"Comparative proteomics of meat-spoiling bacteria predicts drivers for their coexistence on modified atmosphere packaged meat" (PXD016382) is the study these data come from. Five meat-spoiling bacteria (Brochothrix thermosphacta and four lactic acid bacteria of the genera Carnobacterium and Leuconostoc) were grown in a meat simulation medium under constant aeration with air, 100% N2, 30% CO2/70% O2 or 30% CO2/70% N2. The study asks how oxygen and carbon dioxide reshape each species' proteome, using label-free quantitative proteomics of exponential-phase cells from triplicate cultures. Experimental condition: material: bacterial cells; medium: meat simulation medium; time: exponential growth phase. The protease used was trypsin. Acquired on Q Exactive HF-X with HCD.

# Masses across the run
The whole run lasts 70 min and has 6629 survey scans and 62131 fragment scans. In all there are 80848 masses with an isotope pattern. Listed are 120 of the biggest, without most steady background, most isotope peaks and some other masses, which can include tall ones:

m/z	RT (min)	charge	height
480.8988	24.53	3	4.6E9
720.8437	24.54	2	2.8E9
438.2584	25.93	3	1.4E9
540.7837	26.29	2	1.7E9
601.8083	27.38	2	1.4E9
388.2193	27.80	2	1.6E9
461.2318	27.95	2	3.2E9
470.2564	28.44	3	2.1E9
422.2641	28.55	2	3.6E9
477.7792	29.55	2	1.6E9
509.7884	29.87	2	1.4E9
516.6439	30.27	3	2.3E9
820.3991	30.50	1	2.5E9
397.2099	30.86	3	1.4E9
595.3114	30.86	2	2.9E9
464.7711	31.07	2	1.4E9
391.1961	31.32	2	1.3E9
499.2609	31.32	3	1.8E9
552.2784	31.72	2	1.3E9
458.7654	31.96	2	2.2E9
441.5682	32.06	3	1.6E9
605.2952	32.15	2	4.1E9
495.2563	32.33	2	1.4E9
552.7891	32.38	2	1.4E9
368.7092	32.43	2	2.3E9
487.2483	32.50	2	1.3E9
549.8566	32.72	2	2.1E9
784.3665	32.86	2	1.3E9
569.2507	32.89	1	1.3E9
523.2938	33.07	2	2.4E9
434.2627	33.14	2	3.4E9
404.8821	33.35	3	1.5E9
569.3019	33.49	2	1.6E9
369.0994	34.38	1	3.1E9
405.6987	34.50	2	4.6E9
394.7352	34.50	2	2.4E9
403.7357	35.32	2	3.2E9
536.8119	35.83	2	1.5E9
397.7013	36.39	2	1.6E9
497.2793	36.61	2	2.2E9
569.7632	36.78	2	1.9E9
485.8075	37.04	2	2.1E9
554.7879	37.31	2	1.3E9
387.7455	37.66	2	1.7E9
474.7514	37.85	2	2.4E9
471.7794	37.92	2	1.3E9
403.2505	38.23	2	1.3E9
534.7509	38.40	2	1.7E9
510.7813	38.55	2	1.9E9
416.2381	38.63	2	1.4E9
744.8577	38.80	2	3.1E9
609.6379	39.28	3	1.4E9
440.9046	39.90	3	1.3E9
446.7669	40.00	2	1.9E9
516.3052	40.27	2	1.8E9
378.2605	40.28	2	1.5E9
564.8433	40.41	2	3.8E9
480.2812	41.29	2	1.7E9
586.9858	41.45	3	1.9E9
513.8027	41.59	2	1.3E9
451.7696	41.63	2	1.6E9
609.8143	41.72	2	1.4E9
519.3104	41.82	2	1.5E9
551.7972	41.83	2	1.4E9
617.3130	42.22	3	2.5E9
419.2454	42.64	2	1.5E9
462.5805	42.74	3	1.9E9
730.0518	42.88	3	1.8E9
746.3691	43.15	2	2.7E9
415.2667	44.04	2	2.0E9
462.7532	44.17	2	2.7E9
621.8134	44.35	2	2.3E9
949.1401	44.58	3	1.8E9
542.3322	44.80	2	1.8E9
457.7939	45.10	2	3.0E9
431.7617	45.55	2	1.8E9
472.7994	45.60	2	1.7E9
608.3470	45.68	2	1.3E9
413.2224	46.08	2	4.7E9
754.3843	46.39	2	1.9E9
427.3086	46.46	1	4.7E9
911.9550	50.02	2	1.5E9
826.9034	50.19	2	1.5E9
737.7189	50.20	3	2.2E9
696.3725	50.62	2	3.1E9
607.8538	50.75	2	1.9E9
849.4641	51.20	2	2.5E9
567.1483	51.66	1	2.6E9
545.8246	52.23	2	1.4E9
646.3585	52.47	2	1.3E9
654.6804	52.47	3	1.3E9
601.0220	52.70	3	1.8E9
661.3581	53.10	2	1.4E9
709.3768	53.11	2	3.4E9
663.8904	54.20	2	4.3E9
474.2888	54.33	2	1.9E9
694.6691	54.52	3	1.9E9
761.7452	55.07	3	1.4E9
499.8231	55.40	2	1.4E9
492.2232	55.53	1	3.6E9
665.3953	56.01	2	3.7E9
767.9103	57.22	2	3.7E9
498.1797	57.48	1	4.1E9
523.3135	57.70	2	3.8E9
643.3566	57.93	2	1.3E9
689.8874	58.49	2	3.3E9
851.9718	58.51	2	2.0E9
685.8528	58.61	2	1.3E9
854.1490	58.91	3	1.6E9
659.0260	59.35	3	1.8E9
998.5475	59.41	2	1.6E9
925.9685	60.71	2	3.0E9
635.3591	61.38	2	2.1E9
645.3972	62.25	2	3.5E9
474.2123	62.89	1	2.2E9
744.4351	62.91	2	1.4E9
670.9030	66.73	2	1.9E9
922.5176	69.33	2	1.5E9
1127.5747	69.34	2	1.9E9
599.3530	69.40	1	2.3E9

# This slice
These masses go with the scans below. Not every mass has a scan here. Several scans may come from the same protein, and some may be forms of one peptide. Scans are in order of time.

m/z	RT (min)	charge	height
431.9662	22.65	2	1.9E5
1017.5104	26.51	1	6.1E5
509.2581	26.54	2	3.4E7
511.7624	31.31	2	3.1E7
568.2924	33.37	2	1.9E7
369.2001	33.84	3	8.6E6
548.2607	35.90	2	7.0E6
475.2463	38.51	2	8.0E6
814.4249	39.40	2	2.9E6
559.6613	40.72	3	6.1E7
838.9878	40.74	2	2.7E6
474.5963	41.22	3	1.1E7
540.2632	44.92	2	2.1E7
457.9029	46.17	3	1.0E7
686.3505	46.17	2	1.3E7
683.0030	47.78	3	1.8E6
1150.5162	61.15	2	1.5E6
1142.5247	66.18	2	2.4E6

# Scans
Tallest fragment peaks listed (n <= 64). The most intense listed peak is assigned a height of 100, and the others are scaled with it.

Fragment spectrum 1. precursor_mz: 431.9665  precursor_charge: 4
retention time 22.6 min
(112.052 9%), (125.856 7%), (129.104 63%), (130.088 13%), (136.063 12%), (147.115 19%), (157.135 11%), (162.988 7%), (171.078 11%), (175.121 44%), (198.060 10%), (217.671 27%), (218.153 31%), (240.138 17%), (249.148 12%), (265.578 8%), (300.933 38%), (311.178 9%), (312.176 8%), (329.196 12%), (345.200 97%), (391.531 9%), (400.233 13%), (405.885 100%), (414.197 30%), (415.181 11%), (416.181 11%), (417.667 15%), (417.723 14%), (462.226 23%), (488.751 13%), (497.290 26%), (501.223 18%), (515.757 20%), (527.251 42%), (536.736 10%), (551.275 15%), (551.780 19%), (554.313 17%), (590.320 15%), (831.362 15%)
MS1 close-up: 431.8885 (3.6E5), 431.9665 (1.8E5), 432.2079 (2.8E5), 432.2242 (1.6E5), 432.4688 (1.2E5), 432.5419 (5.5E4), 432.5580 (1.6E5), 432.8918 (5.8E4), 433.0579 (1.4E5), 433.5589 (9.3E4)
Ranking: not identified

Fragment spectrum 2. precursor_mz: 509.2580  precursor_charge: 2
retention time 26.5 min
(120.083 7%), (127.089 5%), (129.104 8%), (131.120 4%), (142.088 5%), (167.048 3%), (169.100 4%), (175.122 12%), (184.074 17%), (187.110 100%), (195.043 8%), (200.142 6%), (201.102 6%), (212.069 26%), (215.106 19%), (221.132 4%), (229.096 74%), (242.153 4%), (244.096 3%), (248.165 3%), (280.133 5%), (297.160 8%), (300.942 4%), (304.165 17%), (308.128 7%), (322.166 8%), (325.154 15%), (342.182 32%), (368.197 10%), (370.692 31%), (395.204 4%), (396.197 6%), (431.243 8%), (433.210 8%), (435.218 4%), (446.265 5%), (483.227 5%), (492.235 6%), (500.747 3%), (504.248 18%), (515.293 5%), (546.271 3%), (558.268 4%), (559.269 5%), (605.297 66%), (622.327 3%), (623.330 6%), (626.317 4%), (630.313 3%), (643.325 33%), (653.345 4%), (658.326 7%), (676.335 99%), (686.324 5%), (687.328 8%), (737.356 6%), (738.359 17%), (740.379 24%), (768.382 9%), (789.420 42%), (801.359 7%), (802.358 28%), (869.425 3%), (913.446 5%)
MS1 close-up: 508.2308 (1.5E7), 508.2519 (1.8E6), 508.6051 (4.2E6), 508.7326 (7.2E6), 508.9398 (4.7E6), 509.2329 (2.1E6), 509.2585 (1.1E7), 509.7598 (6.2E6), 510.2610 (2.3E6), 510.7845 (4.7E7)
Ranking:
  NNLATAEER - confident, 99%
Annotated peaks:
(120.083 7%) ?, (127.089 5%) ?, (129.104 8%) ?, (131.120 4%) ?, (142.088 5%) ?, (167.048 3%) ?, (169.100 4%) ?, (175.122 12%) y1, (184.074 17%) ?, (187.110 100%) ?, (195.043 8%) ?, (200.142 6%) ?, (201.102 6%) a2, (212.069 26%) b2-NH3, (215.106 19%) ?, (221.132 4%) ?, (229.096 74%) b2, (242.153 4%) ?, (244.096 3%) ?, (248.165 3%) ?, (280.133 5%) ?, (297.160 8%) ?, (300.942 4%) ?, (304.165 17%) y2, (308.128 7%) ?, (322.166 8%) ?, (325.154 15%) b3-NH3, (342.182 32%) b3, (368.197 10%) ?, (370.692 31%) ?, (395.204 4%) ?, (396.197 6%) b4-NH3, (431.243 8%) ?, (433.210 8%) y3, (435.218 4%) ?, (446.265 5%) ?, (483.227 5%) ?, (492.235 6%) ?, (500.747 3%) precursor-NH3++, (504.248 18%) y4, (515.293 5%) ?, (546.271 3%) ?, (558.268 4%) ?, (559.269 5%) ?, (605.297 66%) y5, (622.327 3%) ?, (623.330 6%) ?, (626.317 4%) ?, (630.313 3%) ?, (643.325 33%) ?, (653.345 4%) ?, (658.326 7%) y6-H2O, (676.335 99%) y6, (686.324 5%) ?, (687.328 8%) ?, (737.356 6%) ?, (738.359 17%) ?, (740.379 24%) ?, (768.382 9%) ?, (789.420 42%) y7, (801.359 7%) ?, (802.358 28%) ?, (869.425 3%) ?, (913.446 5%) ?

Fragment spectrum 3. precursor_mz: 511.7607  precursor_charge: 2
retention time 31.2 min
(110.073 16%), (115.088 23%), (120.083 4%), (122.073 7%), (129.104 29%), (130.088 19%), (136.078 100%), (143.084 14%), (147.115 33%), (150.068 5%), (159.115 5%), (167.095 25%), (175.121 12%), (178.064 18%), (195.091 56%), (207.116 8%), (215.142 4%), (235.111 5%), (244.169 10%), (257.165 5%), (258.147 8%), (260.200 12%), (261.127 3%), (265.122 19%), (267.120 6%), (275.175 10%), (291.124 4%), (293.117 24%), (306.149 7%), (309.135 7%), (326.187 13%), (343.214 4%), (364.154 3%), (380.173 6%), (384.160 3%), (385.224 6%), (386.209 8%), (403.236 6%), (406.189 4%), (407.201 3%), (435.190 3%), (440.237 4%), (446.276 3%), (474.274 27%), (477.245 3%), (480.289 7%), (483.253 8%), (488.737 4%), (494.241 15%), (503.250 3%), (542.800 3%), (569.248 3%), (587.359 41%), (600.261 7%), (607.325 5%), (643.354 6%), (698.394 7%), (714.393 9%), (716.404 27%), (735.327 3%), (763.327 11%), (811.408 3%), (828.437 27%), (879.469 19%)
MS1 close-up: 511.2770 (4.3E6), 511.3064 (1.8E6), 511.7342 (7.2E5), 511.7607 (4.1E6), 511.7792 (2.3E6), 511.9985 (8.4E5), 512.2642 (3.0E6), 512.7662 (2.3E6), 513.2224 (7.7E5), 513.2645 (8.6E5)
Ranking:
  GHNAYGYLK - probable, 90%
Annotated peaks:
(110.073 16%) imm. H, (115.088 23%) ?, (120.083 4%) ?, (122.073 7%) ?, (129.104 29%) y1-H2O, (130.088 19%) y1-NH3, (136.078 100%) imm. Y, (143.084 14%) ?, (147.115 33%) y1, (150.068 5%) ?, (159.115 5%) ?, (167.095 25%) a2, (175.121 12%) ?, (178.064 18%) ?, (195.091 56%) b2, (207.116 8%) AY-CO internal, (215.142 4%) ?, (235.111 5%) AY internal, (244.169 10%) ?, (257.165 5%) ?, (258.147 8%) ?, (260.200 12%) y2, (261.127 3%) ?, (265.122 19%) ?, (267.120 6%) ?, (275.175 10%) ?, (291.124 4%) b3-H2O, (293.117 24%) ?, (306.149 7%) ?, (309.135 7%) b3, (326.187 13%) ?, (343.214 4%) ?, (364.154 3%) ?, (380.173 6%) b4, (384.160 3%) YGY internal, (385.224 6%) ?, (386.209 8%) ?, (403.236 6%) ?, (406.189 4%) ?, (407.201 3%) ?, (435.190 3%) ?, (440.237 4%) ?, (446.276 3%) ?, (474.274 27%) ?, (477.245 3%) ?, (480.289 7%) y4, (483.253 8%) y8++, (488.737 4%) ?, (494.241 15%) ?, (503.250 3%) precursor-NH3++, (542.800 3%) ?, (569.248 3%) ?, (587.359 41%) ?, (600.261 7%) b6, (607.325 5%) ?, (643.354 6%) y5, (698.394 7%) ?, (714.393 9%) y6, (716.404 27%) ?, (735.327 3%) a7, (763.327 11%) b7, (811.408 3%) y7-NH3, (828.437 27%) y7, (879.469 19%) ?
Further peaks fit a co-eluting peptide: AAYELAQQK/2 at m/z 511.28, with b2 143.084, y2 275.175, b3 306.149, y3 403.236, y4 474.274, y5 587.359, y6 716.404, y7 879.469

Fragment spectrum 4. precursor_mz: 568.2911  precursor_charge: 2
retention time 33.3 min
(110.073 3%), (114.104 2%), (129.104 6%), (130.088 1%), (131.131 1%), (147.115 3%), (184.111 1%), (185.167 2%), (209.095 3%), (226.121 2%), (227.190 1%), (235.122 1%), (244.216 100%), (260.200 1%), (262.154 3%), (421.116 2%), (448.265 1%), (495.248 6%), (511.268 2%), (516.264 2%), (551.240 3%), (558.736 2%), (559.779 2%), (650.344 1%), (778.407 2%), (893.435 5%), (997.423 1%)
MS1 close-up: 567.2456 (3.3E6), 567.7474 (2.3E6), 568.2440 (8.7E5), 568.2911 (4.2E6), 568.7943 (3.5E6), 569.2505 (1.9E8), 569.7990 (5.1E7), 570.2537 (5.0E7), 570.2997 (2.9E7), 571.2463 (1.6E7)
Ranking:
  NKDQAMGMLK - probable, 90%
Annotated peaks:
(110.073 3%) ?, (114.104 2%) ?, (129.104 6%) y1-H2O, (130.088 1%) y1-NH3, (131.131 1%) ?, (147.115 3%) y1, (184.111 1%) ?, (185.167 2%) ?, (209.095 3%) ?, (226.121 2%) b2-NH3, (227.190 1%) ?, (235.122 1%) ?, (244.216 100%) ?, (260.200 1%) y2, (262.154 3%) ?, (421.116 2%) ?, (448.265 1%) y4, (495.248 6%) ?, (511.268 2%) y9++, (516.264 2%) ?, (551.240 3%) ?, (558.736 2%) ?, (559.779 2%) precursor-NH3++, (650.344 1%) y6, (778.407 2%) y7, (893.435 5%) y8, (997.423 1%) ?

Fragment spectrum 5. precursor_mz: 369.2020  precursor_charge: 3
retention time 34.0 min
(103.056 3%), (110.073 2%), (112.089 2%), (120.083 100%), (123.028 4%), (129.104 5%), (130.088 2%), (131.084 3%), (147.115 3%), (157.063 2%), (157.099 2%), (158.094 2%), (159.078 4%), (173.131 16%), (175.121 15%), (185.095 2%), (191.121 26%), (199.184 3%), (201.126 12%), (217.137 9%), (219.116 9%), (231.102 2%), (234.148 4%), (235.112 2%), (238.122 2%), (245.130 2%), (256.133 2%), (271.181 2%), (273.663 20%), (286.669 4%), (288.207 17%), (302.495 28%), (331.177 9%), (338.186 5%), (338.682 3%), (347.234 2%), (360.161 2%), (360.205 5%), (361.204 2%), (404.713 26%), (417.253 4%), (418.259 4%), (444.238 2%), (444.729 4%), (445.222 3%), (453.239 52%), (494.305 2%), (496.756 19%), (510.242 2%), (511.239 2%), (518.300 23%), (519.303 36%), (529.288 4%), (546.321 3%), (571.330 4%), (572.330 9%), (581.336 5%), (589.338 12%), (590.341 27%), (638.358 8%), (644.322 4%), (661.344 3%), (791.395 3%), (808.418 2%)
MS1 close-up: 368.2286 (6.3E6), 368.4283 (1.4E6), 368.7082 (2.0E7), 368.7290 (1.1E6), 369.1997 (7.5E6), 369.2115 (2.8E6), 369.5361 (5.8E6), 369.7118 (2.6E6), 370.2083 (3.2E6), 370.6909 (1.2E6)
Ranking:
  ISPFDSAGRR - confident, 99%
Annotated peaks:
(103.056 3%) ?, (110.073 2%) ?, (112.089 2%) imm. R-NH3, (120.083 100%) imm. F, (123.028 4%) ?, (129.104 5%) ?, (130.088 2%) ?, (131.084 3%) SA-CO internal, (147.115 3%) ?, (157.063 2%) ?, (157.099 2%) SP-CO internal, (158.094 2%) y1-NH3, (159.078 4%) SA internal, (173.131 16%) a2, (175.121 15%) y1, (185.095 2%) SP internal, (191.121 26%) ?, (199.184 3%) ?, (201.126 12%) b2, (217.137 9%) PF-CO internal, (219.116 9%) ?, (231.102 2%) ?, (234.148 4%) ?, (235.112 2%) ?, (238.122 2%) ?, (245.130 2%) PF internal, (256.133 2%) ?, (271.181 2%) ?, (273.663 20%) y5++, (286.669 4%) ?, (288.207 17%) ?, (302.495 28%) y8+++, (331.177 9%) y6++, (338.186 5%) ?, (338.682 3%) ?, (347.234 2%) ?, (360.161 2%) PFD internal, (360.205 5%) ?, (361.204 2%) ?, (404.713 26%) y7++, (417.253 4%) ?, (418.259 4%) ?, (444.238 2%) y8-H2O++, (444.729 4%) y8-NH3++, (445.222 3%) ?, (453.239 52%) y8++, (494.305 2%) ?, (496.756 19%) y9++, (510.242 2%) ?, (511.239 2%) ?, (518.300 23%) ?, (519.303 36%) ?, (529.288 4%) y5-NH3, (546.321 3%) y5, (571.330 4%) ?, (572.330 9%) ?, (581.336 5%) ?, (589.338 12%) ?, (590.341 27%) ?, (638.358 8%) ?, (644.322 4%) y6-NH3, (661.344 3%) y6, (791.395 3%) y7-NH3, (808.418 2%) y7

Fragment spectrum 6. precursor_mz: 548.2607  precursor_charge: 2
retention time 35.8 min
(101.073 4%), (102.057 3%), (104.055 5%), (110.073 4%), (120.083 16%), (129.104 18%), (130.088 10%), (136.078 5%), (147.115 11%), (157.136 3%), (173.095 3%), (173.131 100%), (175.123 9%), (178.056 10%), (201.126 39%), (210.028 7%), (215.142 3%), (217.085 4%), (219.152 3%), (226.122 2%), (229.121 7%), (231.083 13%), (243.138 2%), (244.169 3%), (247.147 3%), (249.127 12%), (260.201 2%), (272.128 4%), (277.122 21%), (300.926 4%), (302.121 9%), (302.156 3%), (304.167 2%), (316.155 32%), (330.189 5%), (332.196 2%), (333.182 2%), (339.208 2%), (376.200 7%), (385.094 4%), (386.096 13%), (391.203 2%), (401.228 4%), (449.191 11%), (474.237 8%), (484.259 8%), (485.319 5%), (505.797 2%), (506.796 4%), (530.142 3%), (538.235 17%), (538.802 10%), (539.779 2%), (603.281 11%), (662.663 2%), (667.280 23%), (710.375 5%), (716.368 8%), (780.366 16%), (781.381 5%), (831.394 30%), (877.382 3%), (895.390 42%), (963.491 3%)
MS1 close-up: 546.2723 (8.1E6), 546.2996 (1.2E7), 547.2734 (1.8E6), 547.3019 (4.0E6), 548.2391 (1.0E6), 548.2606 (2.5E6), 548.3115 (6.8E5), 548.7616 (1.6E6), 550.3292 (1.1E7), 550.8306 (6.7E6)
Ranking:
  SLDLESM[+15.9949]ER - confident, 99%
Annotated peaks:
(101.073 4%) ?, (102.057 3%) imm. E, (104.055 5%) imm. M, (110.073 4%) ?, (120.083 16%) ?, (129.104 18%) ?, (130.088 10%) ?, (136.078 5%) ?, (147.115 11%) ?, (157.136 3%) ?, (173.095 3%) ?, (173.131 100%) a2, (175.123 9%) y1, (178.056 10%) ?, (201.126 39%) b2, (210.028 7%) ?, (215.142 3%) LE-CO internal, (217.085 4%) ES internal, (219.152 3%) ?, (226.122 2%) ?, (229.121 7%) LD internal, (231.083 13%) ?, (243.138 2%) LE internal, (244.169 3%) ?, (247.147 3%) ?, (249.127 12%) ?, (260.201 2%) ?, (272.128 4%) ?, (277.122 21%) ?, (300.926 4%) ?, (302.121 9%) ?, (302.156 3%) ?, (304.167 2%) y2, (316.155 32%) b3, (330.189 5%) ?, (332.196 2%) ?, (333.182 2%) ?, (339.208 2%) ?, (376.200 7%) ?, (385.094 4%) ?, (386.096 13%) ?, (391.203 2%) ?, (401.228 4%) ?, (449.191 11%) ?, (474.237 8%) y4-CH4SO, (484.259 8%) ?, (485.319 5%) ?, (505.797 2%) ?, (506.796 4%) ?, (530.142 3%) ?, (538.235 17%) y4, (538.802 10%) ?, (539.779 2%) ?, (603.281 11%) y5-CH4SO, (662.663 2%) ?, (667.280 23%) y5, (710.375 5%) ?, (716.368 8%) y6-CH4SO, (780.366 16%) y6, (781.381 5%) ?, (831.394 30%) y7-CH4SO, (877.382 3%) y7-H2O, (895.390 42%) y7, (963.491 3%) ?

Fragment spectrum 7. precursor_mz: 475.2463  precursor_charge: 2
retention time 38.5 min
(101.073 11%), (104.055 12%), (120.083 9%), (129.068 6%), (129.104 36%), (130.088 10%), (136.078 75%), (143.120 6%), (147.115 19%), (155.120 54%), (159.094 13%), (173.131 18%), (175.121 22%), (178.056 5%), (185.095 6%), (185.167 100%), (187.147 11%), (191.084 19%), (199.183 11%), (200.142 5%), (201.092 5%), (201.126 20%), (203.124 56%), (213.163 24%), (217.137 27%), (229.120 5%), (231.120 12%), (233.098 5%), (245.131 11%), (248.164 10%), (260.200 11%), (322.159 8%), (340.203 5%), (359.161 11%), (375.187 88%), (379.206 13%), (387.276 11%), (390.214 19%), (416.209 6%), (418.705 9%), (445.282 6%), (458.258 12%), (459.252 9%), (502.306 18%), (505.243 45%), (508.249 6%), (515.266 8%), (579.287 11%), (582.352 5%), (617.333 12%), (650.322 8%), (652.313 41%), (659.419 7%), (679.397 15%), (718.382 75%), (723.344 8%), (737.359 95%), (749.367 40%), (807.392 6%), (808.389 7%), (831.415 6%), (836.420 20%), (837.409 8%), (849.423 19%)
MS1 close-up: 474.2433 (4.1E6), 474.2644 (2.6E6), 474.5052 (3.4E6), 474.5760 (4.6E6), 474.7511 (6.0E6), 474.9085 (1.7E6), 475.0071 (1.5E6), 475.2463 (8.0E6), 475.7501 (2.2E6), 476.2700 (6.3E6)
Relative to scan 5, this peptide measures about 156.11 Da lighter. The peaks in common include scan 5's b2 and y1. Shifted by that mass, divided by the ion's charge: that scan's y5 to 390.214 (y4 here), y6 to 505.243 (y5 here), y7 to 652.313 (y6 here), y8++ to 375.187 (y7++ here), y9++ to 418.705 (y8++ here).
Ranking:
  ISPFDSAGR - confident, 99%
Annotated peaks:
(101.073 11%) ?, (104.055 12%) ?, (120.083 9%) imm. F, (129.068 6%) ?, (129.104 36%) ?, (130.088 10%) ?, (136.078 75%) ?, (143.120 6%) ?, (147.115 19%) ?, (155.120 54%) ?, (159.094 13%) ?, (173.131 18%) a2, (175.121 22%) y1, (178.056 5%) ?, (185.095 6%) ?, (185.167 100%) ?, (187.147 11%) ?, (191.084 19%) ?, (199.183 11%) ?, (200.142 5%) ?, (201.092 5%) ?, (201.126 20%) b2, (203.124 56%) ?, (213.163 24%) ?, (217.137 27%) ?, (229.120 5%) ?, (231.120 12%) ?, (233.098 5%) ?, (245.131 11%) ?, (248.164 10%) ?, (260.200 11%) ?, (322.159 8%) ?, (340.203 5%) ?, (359.161 11%) ?, (375.187 88%) y7++, (379.206 13%) ?, (387.276 11%) ?, (390.214 19%) y4, (416.209 6%) ?, (418.705 9%) y8++, (445.282 6%) ?, (458.258 12%) ?, (459.252 9%) ?, (502.306 18%) ?, (505.243 45%) y5, (508.249 6%) ?, (515.266 8%) ?, (579.287 11%) ?, (582.352 5%) ?, (617.333 12%) ?, (650.322 8%) ?, (652.313 41%) y6, (659.419 7%) ?, (679.397 15%) ?, (718.382 75%) ?, (723.344 8%) ?, (737.359 95%) ?, (749.367 40%) y7, (807.392 6%) ?, (808.389 7%) ?, (831.415 6%) ?, (836.420 20%) ?, (837.409 8%) ?, (849.423 19%) ?
Further peaks fit a co-eluting peptide: VMTDDVIR/2 at m/z 474.75, with b2 231.120, y3 387.276, y4 502.306, y5 617.333, y6 718.382, y7 849.423

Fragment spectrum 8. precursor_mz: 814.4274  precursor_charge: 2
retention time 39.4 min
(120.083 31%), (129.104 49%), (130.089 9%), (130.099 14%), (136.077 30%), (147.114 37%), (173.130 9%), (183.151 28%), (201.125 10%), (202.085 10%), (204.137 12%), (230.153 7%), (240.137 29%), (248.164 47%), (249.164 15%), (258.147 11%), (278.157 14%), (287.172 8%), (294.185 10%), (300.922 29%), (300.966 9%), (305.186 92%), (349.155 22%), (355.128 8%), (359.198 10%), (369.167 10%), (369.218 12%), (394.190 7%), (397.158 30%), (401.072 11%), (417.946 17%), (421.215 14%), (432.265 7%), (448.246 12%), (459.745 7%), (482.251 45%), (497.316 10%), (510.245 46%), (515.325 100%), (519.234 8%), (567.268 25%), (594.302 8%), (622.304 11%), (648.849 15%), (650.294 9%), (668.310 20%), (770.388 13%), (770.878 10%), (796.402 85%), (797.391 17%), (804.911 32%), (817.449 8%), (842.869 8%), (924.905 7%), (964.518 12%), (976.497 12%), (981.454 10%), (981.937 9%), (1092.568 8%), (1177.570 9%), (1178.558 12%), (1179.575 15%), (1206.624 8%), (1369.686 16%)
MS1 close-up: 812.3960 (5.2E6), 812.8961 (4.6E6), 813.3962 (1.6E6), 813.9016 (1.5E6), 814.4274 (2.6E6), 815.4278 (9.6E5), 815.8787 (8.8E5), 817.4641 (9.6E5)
Ranking:
  EKYNQFQQLAETK as its M+1 isotope - confident, 99%
Annotated peaks:
(120.083 31%) imm. F, (129.104 49%) y1-H2O, (130.089 9%) y1-NH3, (130.099 14%) ?, (136.077 30%) imm. Y, (147.114 37%) y1, (173.130 9%) ?, (183.151 28%) ?, (201.125 10%) ?, (202.085 10%) ?, (204.137 12%) ?, (230.153 7%) a2, (240.137 29%) b2-H2O, (248.164 47%) y2, (249.164 15%) ?, (258.147 11%) b2, (278.157 14%) ?, (287.172 8%) ?, (294.185 10%) ?, (300.922 29%) ?, (300.966 9%) ?, (305.186 92%) ?, (349.155 22%) ?, (355.128 8%) ?, (359.198 10%) y3-H2O, (369.167 10%) ?, (369.218 12%) ?, (394.190 7%) ?, (397.158 30%) ?, (401.072 11%) ?, (417.946 17%) ?, (421.215 14%) b3, (432.265 7%) ?, (448.246 12%) y4, (459.745 7%) ?, (482.251 45%) ?, (497.316 10%) ?, (510.245 46%) ?, (515.325 100%) ?, (519.234 8%) ?, (567.268 25%) ?, (594.302 8%) ?, (622.304 11%) ?, (648.849 15%) ?, (650.294 9%) ?, (668.310 20%) ?, (770.388 13%) ?, (770.878 10%) ?, (796.402 85%) ?, (797.391 17%) ?, (804.911 32%) precursor-H2O++, (817.449 8%) y7, (842.869 8%) ?, (924.905 7%) ?, (964.518 12%) y8, (976.497 12%) ?, (981.454 10%) ?, (981.937 9%) ?, (1092.568 8%) y9, (1177.570 9%) ?, (1178.558 12%) ?, (1179.575 15%) ?, (1206.624 8%) y10, (1369.686 16%) y11

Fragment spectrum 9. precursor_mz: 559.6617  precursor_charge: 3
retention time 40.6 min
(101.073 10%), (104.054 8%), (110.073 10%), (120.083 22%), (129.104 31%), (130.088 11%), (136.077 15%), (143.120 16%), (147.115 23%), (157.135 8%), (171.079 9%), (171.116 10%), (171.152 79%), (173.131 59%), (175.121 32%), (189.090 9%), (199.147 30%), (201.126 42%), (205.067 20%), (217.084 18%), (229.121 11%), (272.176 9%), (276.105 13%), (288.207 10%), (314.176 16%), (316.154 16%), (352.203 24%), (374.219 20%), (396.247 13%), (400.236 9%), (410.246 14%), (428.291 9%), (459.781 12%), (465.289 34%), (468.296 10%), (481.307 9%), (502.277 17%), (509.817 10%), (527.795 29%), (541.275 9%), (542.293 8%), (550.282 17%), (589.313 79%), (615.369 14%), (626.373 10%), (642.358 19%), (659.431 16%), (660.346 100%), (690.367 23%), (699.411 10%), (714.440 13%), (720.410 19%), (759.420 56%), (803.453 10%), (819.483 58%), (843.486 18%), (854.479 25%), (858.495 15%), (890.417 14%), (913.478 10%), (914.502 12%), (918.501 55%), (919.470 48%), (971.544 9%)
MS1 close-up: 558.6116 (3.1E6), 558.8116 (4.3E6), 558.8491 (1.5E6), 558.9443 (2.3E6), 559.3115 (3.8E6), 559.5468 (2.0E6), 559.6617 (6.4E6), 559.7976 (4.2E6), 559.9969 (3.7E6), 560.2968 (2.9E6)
Ranking:
  ITHLPTGVVVASQAQR - confident, 99%
Annotated peaks:
(101.073 10%) imm. Q, (104.054 8%) ?, (110.073 10%) imm. H, (120.083 22%) ?, (129.104 31%) ?, (130.088 11%) ?, (136.077 15%) ?, (143.120 16%) ?, (147.115 23%) ?, (157.135 8%) ?, (171.079 9%) ?, (171.116 10%) ?, (171.152 79%) ?, (173.131 59%) ?, (175.121 32%) y1, (189.090 9%) ?, (199.147 30%) ?, (201.126 42%) ?, (205.067 20%) ?, (217.084 18%) ?, (229.121 11%) ?, (272.176 9%) ?, (276.105 13%) ?, (288.207 10%) ?, (314.176 16%) ?, (316.154 16%) ?, (352.203 24%) b3, (374.219 20%) y3, (396.247 13%) ?, (400.236 9%) ?, (410.246 14%) b8++, (428.291 9%) ?, (459.781 12%) b9++, (465.289 34%) b4, (468.296 10%) ?, (481.307 9%) ?, (502.277 17%) y4, (509.817 10%) ?, (527.795 29%) ?, (541.275 9%) ?, (542.293 8%) ?, (550.282 17%) ?, (589.313 79%) y5, (615.369 14%) ?, (626.373 10%) ?, (642.358 19%) ?, (659.431 16%) ?, (660.346 100%) y6, (690.367 23%) ?, (699.411 10%) ?, (714.440 13%) ?, (720.410 19%) b7, (759.420 56%) y7, (803.453 10%) ?, (819.483 58%) b8, (843.486 18%) ?, (854.479 25%) ?, (858.495 15%) y8, (890.417 14%) ?, (913.478 10%) ?, (914.502 12%) ?, (918.501 55%) ?, (919.470 48%) ?, (971.544 9%) ?

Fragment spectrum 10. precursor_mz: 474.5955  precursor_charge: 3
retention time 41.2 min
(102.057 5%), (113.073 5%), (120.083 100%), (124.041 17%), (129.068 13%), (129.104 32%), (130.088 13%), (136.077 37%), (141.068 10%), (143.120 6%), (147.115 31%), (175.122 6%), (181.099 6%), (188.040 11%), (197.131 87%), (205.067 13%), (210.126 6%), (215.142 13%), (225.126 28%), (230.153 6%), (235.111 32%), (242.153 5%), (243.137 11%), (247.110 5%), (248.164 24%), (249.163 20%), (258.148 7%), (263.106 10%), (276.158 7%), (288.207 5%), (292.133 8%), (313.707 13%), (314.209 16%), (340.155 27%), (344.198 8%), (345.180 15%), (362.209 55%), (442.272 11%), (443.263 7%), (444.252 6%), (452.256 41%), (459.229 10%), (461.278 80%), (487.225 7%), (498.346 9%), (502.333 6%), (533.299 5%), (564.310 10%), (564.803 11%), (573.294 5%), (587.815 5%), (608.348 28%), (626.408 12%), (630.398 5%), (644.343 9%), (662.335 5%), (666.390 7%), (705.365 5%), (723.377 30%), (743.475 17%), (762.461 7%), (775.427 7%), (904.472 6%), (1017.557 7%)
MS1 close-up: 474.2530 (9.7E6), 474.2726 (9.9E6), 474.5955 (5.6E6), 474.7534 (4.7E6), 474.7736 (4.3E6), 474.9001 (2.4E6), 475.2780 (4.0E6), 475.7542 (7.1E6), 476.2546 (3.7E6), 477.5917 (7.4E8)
Ranking:
  LYQLELEEKEK - confident, 98%
Annotated peaks:
(102.057 5%) imm. E, (113.073 5%) ?, (120.083 100%) ?, (124.041 17%) ?, (129.068 13%) ?, (129.104 32%) y1-H2O, (130.088 13%) y1-NH3, (136.077 37%) imm. Y, (141.068 10%) ?, (143.120 6%) ?, (147.115 31%) y1, (175.122 6%) ?, (181.099 6%) ?, (188.040 11%) ?, (197.131 87%) ?, (205.067 13%) ?, (210.126 6%) ?, (215.142 13%) ?, (225.126 28%) ?, (230.153 6%) ?, (235.111 32%) ?, (242.153 5%) ?, (243.137 11%) ?, (247.110 5%) ?, (248.164 24%) ?, (249.163 20%) a2, (258.148 7%) y2-H2O, (263.106 10%) ?, (276.158 7%) y2, (288.207 5%) ?, (292.133 8%) ?, (313.707 13%) ?, (314.209 16%) ?, (340.155 27%) ?, (344.198 8%) ?, (345.180 15%) ?, (362.209 55%) ?, (442.272 11%) ?, (443.263 7%) ?, (444.252 6%) ?, (452.256 41%) ?, (459.229 10%) ?, (461.278 80%) ?, (487.225 7%) ?, (498.346 9%) ?, (502.333 6%) ?, (533.299 5%) y4, (564.310 10%) y9-H2O++, (564.803 11%) b9-H2O++, (573.294 5%) ?, (587.815 5%) ?, (608.348 28%) ?, (626.408 12%) ?, (630.398 5%) ?, (644.343 9%) ?, (662.335 5%) ?, (666.390 7%) ?, (705.365 5%) ?, (723.377 30%) ?, (743.475 17%) ?, (762.461 7%) ?, (775.427 7%) y6, (904.472 6%) y7, (1017.557 7%) y8

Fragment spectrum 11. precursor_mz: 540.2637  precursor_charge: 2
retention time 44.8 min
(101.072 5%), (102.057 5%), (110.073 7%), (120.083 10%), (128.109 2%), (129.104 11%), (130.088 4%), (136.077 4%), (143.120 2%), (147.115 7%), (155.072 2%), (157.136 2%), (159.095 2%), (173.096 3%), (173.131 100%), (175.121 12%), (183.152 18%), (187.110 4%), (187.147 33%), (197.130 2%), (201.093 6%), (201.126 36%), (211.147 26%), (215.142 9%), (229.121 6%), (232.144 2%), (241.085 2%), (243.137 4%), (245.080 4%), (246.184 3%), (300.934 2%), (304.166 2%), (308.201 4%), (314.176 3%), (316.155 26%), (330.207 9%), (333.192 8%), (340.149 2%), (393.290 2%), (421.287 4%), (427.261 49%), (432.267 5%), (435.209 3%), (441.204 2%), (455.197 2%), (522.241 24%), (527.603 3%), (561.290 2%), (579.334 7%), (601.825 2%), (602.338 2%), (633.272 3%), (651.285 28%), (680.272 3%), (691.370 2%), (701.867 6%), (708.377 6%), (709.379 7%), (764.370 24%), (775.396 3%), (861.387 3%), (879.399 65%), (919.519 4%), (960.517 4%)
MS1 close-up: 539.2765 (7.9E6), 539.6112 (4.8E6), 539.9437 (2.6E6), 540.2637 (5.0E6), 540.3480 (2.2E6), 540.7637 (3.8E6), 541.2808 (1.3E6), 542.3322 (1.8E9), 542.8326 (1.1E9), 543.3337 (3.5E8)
Against scan 6, the neutral mass is about 15.99 Da lighter. Shared peaks include scan 6's b2, b3, y1 and y2. Shifted by that mass: that scan's y4 to 522.241, y5 to 651.285, y6 to 764.370, y7 to 879.399.
Ranking:
  SLDLESMER - confident, 99%
Annotated peaks:
(101.072 5%) ?, (102.057 5%) imm. E, (110.073 7%) ?, (120.083 10%) ?, (128.109 2%) ?, (129.104 11%) ?, (130.088 4%) ?, (136.077 4%) ?, (143.120 2%) ?, (147.115 7%) ?, (155.072 2%) ?, (157.136 2%) ?, (159.095 2%) ?, (173.096 3%) ?, (173.131 100%) a2, (175.121 12%) y1, (183.152 18%) ?, (187.110 4%) ?, (187.147 33%) ?, (197.130 2%) ?, (201.093 6%) ?, (201.126 36%) b2, (211.147 26%) ?, (215.142 9%) LE-CO internal, (229.121 6%) LD internal, (232.144 2%) ?, (241.085 2%) ?, (243.137 4%) LE internal, (245.080 4%) ?, (246.184 3%) ?, (300.934 2%) ?, (304.166 2%) y2, (308.201 4%) ?, (314.176 3%) ?, (316.155 26%) b3, (330.207 9%) ?, (333.192 8%) ?, (340.149 2%) ?, (393.290 2%) ?, (421.287 4%) ?, (427.261 49%) ?, (432.267 5%) ?, (435.209 3%) y3, (441.204 2%) ?, (455.197 2%) ?, (522.241 24%) y4, (527.603 3%) ?, (561.290 2%) ?, (579.334 7%) ?, (601.825 2%) ?, (602.338 2%) ?, (633.272 3%) y5-H2O, (651.285 28%) y5, (680.272 3%) ?, (691.370 2%) ?, (701.867 6%) ?, (708.377 6%) ?, (709.379 7%) ?, (764.370 24%) y6, (775.396 3%) ?, (861.387 3%) y7-H2O, (879.399 65%) y7, (919.519 4%) ?, (960.517 4%) ?

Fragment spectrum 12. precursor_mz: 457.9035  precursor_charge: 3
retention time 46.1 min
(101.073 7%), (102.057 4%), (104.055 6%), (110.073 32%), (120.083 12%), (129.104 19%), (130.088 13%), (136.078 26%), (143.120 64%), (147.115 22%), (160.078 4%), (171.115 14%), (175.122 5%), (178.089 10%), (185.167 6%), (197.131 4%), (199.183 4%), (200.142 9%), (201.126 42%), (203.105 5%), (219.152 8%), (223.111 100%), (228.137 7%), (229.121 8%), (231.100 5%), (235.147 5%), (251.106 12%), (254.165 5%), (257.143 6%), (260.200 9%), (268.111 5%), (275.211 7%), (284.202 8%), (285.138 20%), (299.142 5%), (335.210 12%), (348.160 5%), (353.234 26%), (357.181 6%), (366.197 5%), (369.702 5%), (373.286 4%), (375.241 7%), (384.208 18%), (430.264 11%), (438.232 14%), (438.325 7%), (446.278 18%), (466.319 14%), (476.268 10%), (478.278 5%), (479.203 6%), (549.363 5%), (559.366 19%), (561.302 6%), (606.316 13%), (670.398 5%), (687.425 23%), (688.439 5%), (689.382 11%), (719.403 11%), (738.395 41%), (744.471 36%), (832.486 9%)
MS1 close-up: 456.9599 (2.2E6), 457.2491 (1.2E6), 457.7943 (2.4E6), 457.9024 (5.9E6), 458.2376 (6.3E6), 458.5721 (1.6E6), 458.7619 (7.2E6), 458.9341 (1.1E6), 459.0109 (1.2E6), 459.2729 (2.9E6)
Ranking:
  SYVFHPYSMIK - confident, 99%
Annotated peaks:
(101.073 7%) ?, (102.057 4%) ?, (104.055 6%) imm. M, (110.073 32%) imm. H, (120.083 12%) imm. F, (129.104 19%) y1-H2O, (130.088 13%) y1-NH3, (136.078 26%) imm. Y, (143.120 64%) ?, (147.115 22%) y1, (160.078 4%) ?, (171.115 14%) ?, (175.122 5%) ?, (178.089 10%) ?, (185.167 6%) ?, (197.131 4%) ?, (199.183 4%) ?, (200.142 9%) ?, (201.126 42%) ?, (203.105 5%) ?, (219.152 8%) ?, (223.111 100%) a2, (228.137 7%) ?, (229.121 8%) ?, (231.100 5%) ?, (235.147 5%) ?, (251.106 12%) b2, (254.165 5%) ?, (257.143 6%) ?, (260.200 9%) y2, (268.111 5%) ?, (275.211 7%) ?, (284.202 8%) ?, (285.138 20%) ?, (299.142 5%) ?, (335.210 12%) ?, (348.160 5%) PYS internal, (353.234 26%) ?, (357.181 6%) b6-H2O++, (366.197 5%) ?, (369.702 5%) y6++, (373.286 4%) ?, (375.241 7%) ?, (384.208 18%) VFH internal, (430.264 11%) ?, (438.232 14%) y7++, (438.325 7%) ?, (446.278 18%) ?, (466.319 14%) ?, (476.268 10%) ?, (478.278 5%) y4, (479.203 6%) PYSM internal, (549.363 5%) ?, (559.366 19%) ?, (561.302 6%) y9++, (606.316 13%) ?, (670.398 5%) ?, (687.425 23%) ?, (688.439 5%) ?, (689.382 11%) ?, (719.403 11%) ?, (738.395 41%) y6, (744.471 36%) ?, (832.486 9%) ?
Further peaks fit a co-eluting peptide: RPVITEATMLITDDKK/4 at m/z 458.51, with b2 254.165, y2 275.211, b3 353.234, b4 466.319, y5 606.316, y6 719.403, y7 832.486

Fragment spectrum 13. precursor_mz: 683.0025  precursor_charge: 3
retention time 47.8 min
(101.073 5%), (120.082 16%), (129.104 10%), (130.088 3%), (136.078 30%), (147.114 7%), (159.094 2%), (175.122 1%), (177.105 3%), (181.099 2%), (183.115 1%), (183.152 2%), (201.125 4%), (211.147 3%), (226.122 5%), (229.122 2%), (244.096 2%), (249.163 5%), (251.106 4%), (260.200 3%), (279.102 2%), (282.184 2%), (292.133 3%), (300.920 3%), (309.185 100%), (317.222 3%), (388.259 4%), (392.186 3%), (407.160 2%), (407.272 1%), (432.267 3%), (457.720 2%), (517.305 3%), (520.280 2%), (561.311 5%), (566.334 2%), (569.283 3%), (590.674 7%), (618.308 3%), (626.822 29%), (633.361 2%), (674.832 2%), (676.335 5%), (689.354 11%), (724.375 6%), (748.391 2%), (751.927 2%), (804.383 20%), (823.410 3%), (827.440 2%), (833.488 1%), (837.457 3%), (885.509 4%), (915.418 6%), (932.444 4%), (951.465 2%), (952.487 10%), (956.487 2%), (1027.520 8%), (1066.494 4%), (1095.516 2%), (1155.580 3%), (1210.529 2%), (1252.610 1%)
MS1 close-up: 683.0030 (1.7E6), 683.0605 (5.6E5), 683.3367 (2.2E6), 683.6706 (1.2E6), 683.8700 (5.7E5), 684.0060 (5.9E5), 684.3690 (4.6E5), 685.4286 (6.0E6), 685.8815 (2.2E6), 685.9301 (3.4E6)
Ranking:
  GFKVEYLDYQDGDEAGIK - confident, 99%
Annotated peaks:
(101.073 5%) imm. Q, (120.082 16%) imm. F, (129.104 10%) y1-H2O, (130.088 3%) y1-NH3, (136.078 30%) imm. Y, (147.114 7%) y1, (159.094 2%) ?, (175.122 1%) ?, (177.105 3%) a2, (181.099 2%) ?, (183.115 1%) ?, (183.152 2%) ?, (201.125 4%) ?, (211.147 3%) ?, (226.122 5%) ?, (229.122 2%) ?, (244.096 2%) ?, (249.163 5%) ?, (251.106 4%) ?, (260.200 3%) y2, (279.102 2%) ?, (282.184 2%) ?, (292.133 3%) ?, (300.920 3%) ?, (309.185 100%) ?, (317.222 3%) y3, (388.259 4%) y4, (392.186 3%) VEY internal, (407.160 2%) DYQ internal, (407.272 1%) ?, (432.267 3%) b4, (457.720 2%) y9-H2O++, (517.305 3%) y5, (520.280 2%) KVEY internal, (561.311 5%) b5, (566.334 2%) ?, (569.283 3%) ?, (590.674 7%) ?, (618.308 3%) ?, (626.822 29%) ?, (633.361 2%) ?, (674.832 2%) ?, (676.335 5%) ?, (689.354 11%) y7, (724.375 6%) b6, (748.391 2%) ?, (751.927 2%) ?, (804.383 20%) y8, (823.410 3%) ?, (827.440 2%) ?, (833.488 1%) ?, (837.457 3%) b7, (885.509 4%) ?, (915.418 6%) y9-NH3, (932.444 4%) y9, (951.465 2%) ?, (952.487 10%) b8, (956.487 2%) ?, (1027.520 8%) ?, (1066.494 4%) ?, (1095.516 2%) y10, (1155.580 3%) ?, (1210.529 2%) y11, (1252.610 1%) ?
Further peaks fit a co-eluting peptide: IPQAEYQEFIK/2 at m/z 683.37, with b2 211.147, y3 407.272, y6 827.440, y7 956.487, y8 1027.520, y9 1155.580

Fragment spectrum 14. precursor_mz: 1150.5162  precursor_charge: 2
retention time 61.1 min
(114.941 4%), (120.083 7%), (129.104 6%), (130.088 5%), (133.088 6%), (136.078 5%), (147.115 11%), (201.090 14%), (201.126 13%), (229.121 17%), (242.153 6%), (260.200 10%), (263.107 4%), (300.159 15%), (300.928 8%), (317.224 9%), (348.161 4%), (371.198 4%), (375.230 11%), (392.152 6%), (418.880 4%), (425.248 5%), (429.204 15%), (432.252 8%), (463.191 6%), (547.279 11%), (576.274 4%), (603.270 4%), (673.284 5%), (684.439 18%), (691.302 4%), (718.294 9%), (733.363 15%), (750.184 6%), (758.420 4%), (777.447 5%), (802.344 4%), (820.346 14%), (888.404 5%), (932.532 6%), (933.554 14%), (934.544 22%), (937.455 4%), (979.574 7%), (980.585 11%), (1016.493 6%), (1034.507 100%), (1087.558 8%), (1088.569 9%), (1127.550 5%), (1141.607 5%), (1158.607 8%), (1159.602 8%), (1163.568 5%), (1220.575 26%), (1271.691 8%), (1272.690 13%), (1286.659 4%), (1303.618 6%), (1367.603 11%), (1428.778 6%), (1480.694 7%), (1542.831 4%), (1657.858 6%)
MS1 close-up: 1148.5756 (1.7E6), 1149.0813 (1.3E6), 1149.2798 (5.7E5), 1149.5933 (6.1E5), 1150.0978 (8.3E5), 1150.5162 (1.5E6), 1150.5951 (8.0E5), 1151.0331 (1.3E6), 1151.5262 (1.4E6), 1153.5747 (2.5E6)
Ranking:
  DIAEFDELM[+15.9949]GEPGFWDDGIK - probable, 90%
Annotated peaks:
(114.941 4%) ?, (120.083 7%) imm. F, (129.104 6%) y1-H2O, (130.088 5%) y1-NH3, (133.088 6%) ?, (136.078 5%) ?, (147.115 11%) y1, (201.090 14%) AE internal, (201.126 13%) a2, (229.121 17%) b2, (242.153 6%) ?, (260.200 10%) y2, (263.107 4%) FD internal, (300.159 15%) b3, (300.928 8%) ?, (317.224 9%) y3, (348.161 4%) AEF internal, (371.198 4%) ?, (375.230 11%) ?, (392.152 6%) EFD internal, (418.880 4%) ?, (425.248 5%) ?, (429.204 15%) b4, (432.252 8%) y4, (463.191 6%) AEFD internal, (547.279 11%) y5, (576.274 4%) b5, (603.270 4%) ?, (673.284 5%) ?, (684.439 18%) ?, (691.302 4%) b6, (718.294 9%) PGFWDD internal, (733.363 15%) y6, (750.184 6%) ?, (758.420 4%) ?, (777.447 5%) ?, (802.344 4%) ?, (820.346 14%) b7, (888.404 5%) ?, (932.532 6%) ?, (933.554 14%) ?, (934.544 22%) ?, (937.455 4%) y8, (979.574 7%) ?, (980.585 11%) ?, (1016.493 6%) y9-H2O, (1034.507 100%) y9, (1087.558 8%) ?, (1088.569 9%) ?, (1127.550 5%) ?, (1141.607 5%) ?, (1158.607 8%) ?, (1159.602 8%) ?, (1163.568 5%) ?, (1220.575 26%) y11, (1271.691 8%) ?, (1272.690 13%) ?, (1286.659 4%) ?, (1303.618 6%) y12-CH4SO, (1367.603 11%) y12, (1428.778 6%) ?, (1480.694 7%) y13, (1542.831 4%) ?, (1657.858 6%) ?

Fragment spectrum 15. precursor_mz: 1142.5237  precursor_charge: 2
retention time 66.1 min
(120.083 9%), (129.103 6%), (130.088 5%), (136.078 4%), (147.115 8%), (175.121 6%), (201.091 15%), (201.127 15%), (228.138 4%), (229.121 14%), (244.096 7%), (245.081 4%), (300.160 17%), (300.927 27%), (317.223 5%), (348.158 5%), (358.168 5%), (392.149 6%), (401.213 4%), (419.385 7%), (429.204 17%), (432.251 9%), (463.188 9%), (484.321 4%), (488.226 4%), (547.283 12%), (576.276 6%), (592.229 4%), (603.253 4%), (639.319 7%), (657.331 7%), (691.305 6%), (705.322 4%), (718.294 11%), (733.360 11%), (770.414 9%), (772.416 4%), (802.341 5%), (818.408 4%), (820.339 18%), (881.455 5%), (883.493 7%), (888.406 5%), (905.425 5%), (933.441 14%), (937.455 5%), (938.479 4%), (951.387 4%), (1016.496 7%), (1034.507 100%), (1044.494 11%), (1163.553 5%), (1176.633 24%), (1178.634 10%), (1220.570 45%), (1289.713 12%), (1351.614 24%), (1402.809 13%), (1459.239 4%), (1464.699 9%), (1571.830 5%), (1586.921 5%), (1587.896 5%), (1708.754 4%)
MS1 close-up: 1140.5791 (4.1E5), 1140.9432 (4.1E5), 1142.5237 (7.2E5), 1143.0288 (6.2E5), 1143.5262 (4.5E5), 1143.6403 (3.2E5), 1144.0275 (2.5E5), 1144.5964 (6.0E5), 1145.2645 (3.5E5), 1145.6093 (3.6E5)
Compared with scan 14, this peptide measures about 15.99 Da lighter. Shared peaks include scan 14's y1, y3, y4, y5, y6, y8, y9 and y11. Moved by the same mass: that scan's y12 to 1351.614, y13 to 1464.699.
Ranking:
  DIAEFDELMGEPGFWDDGIK - confident, 99%
Annotated peaks:
(120.083 9%) imm. F, (129.103 6%) y1-H2O, (130.088 5%) y1-NH3, (136.078 4%) ?, (147.115 8%) y1, (175.121 6%) ?, (201.091 15%) AE internal, (201.127 15%) a2, (228.138 4%) ?, (229.121 14%) b2, (244.096 7%) ?, (245.081 4%) DE internal, (300.160 17%) b3, (300.927 27%) ?, (317.223 5%) y3, (348.158 5%) AEF internal, (358.168 5%) DEL internal, (392.149 6%) EFD internal, (401.213 4%) ?, (419.385 7%) ?, (429.204 17%) b4, (432.251 9%) y4, (463.188 9%) AEFD internal, (484.321 4%) ?, (488.226 4%) ?, (547.283 12%) y5, (576.276 6%) b5, (592.229 4%) ?, (603.253 4%) ?, (639.319 7%) ?, (657.331 7%) ?, (691.305 6%) b6, (705.322 4%) ?, (718.294 11%) PGFWDD internal, (733.360 11%) y6, (770.414 9%) ?, (772.416 4%) ?, (802.341 5%) b7-H2O, (818.408 4%) ?, (820.339 18%) b7, (881.455 5%) ?, (883.493 7%) ?, (888.406 5%) ?, (905.425 5%) ?, (933.441 14%) b8, (937.455 5%) y8, (938.479 4%) ?, (951.387 4%) ?, (1016.496 7%) y9-H2O, (1034.507 100%) y9, (1044.494 11%) ?, (1163.553 5%) y10, (1176.633 24%) ?, (1178.634 10%) ?, (1220.570 45%) y11, (1289.713 12%) ?, (1351.614 24%) y12, (1402.809 13%) ?, (1459.239 4%) ?, (1464.699 9%) y13, (1571.830 5%) ?, (1586.921 5%) ?, (1587.896 5%) ?, (1708.754 4%) y15

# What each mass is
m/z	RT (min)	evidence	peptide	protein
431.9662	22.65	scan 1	no label	-
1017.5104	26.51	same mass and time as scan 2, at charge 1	NNLATAEER	prfB
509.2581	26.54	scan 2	NNLATAEER	prfB
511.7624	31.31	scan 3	GHNAYGYLK	prfB
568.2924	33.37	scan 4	NKDQAMGMLK	prfB
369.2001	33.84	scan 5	ISPFDSAGRR	prfB
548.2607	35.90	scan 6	SLDLESM[+15.9949]ER	prfB
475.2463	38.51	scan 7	ISPFDSAGR	prfB
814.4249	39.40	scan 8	EKYNQFQQLAETK as its M+1 isotope	prfB
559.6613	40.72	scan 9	ITHLPTGVVVASQAQR	prfB
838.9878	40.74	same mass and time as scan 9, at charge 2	ITHLPTGVVVASQAQR	prfB
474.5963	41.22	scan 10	LYQLELEEKEK	prfB
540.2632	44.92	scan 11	SLDLESMER	prfB
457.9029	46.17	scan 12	SYVFHPYSMIK	prfB
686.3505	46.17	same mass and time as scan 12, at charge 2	SYVFHPYSMIK	prfB
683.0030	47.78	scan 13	GFKVEYLDYQDGDEAGIK	prfB
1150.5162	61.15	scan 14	DIAEFDELM[+15.9949]GEPGFWDDGIK	prfB
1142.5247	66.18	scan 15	DIAEFDELMGEPGFWDDGIK	prfB

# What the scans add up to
- Scans 2, 3, 4, 5, 6, 7, 8, 9, 10, 11, 12, 13, 14 and 15: 12 peptides of Peptide chain release factor 2 (prfB, A0AAW9K2R8). These scans cover residues 8-16, 23-51, 64-76, 159-176, 184-192, 203-212, 262-277, 282-291, 294-304 and 324-334 of its 369 residues.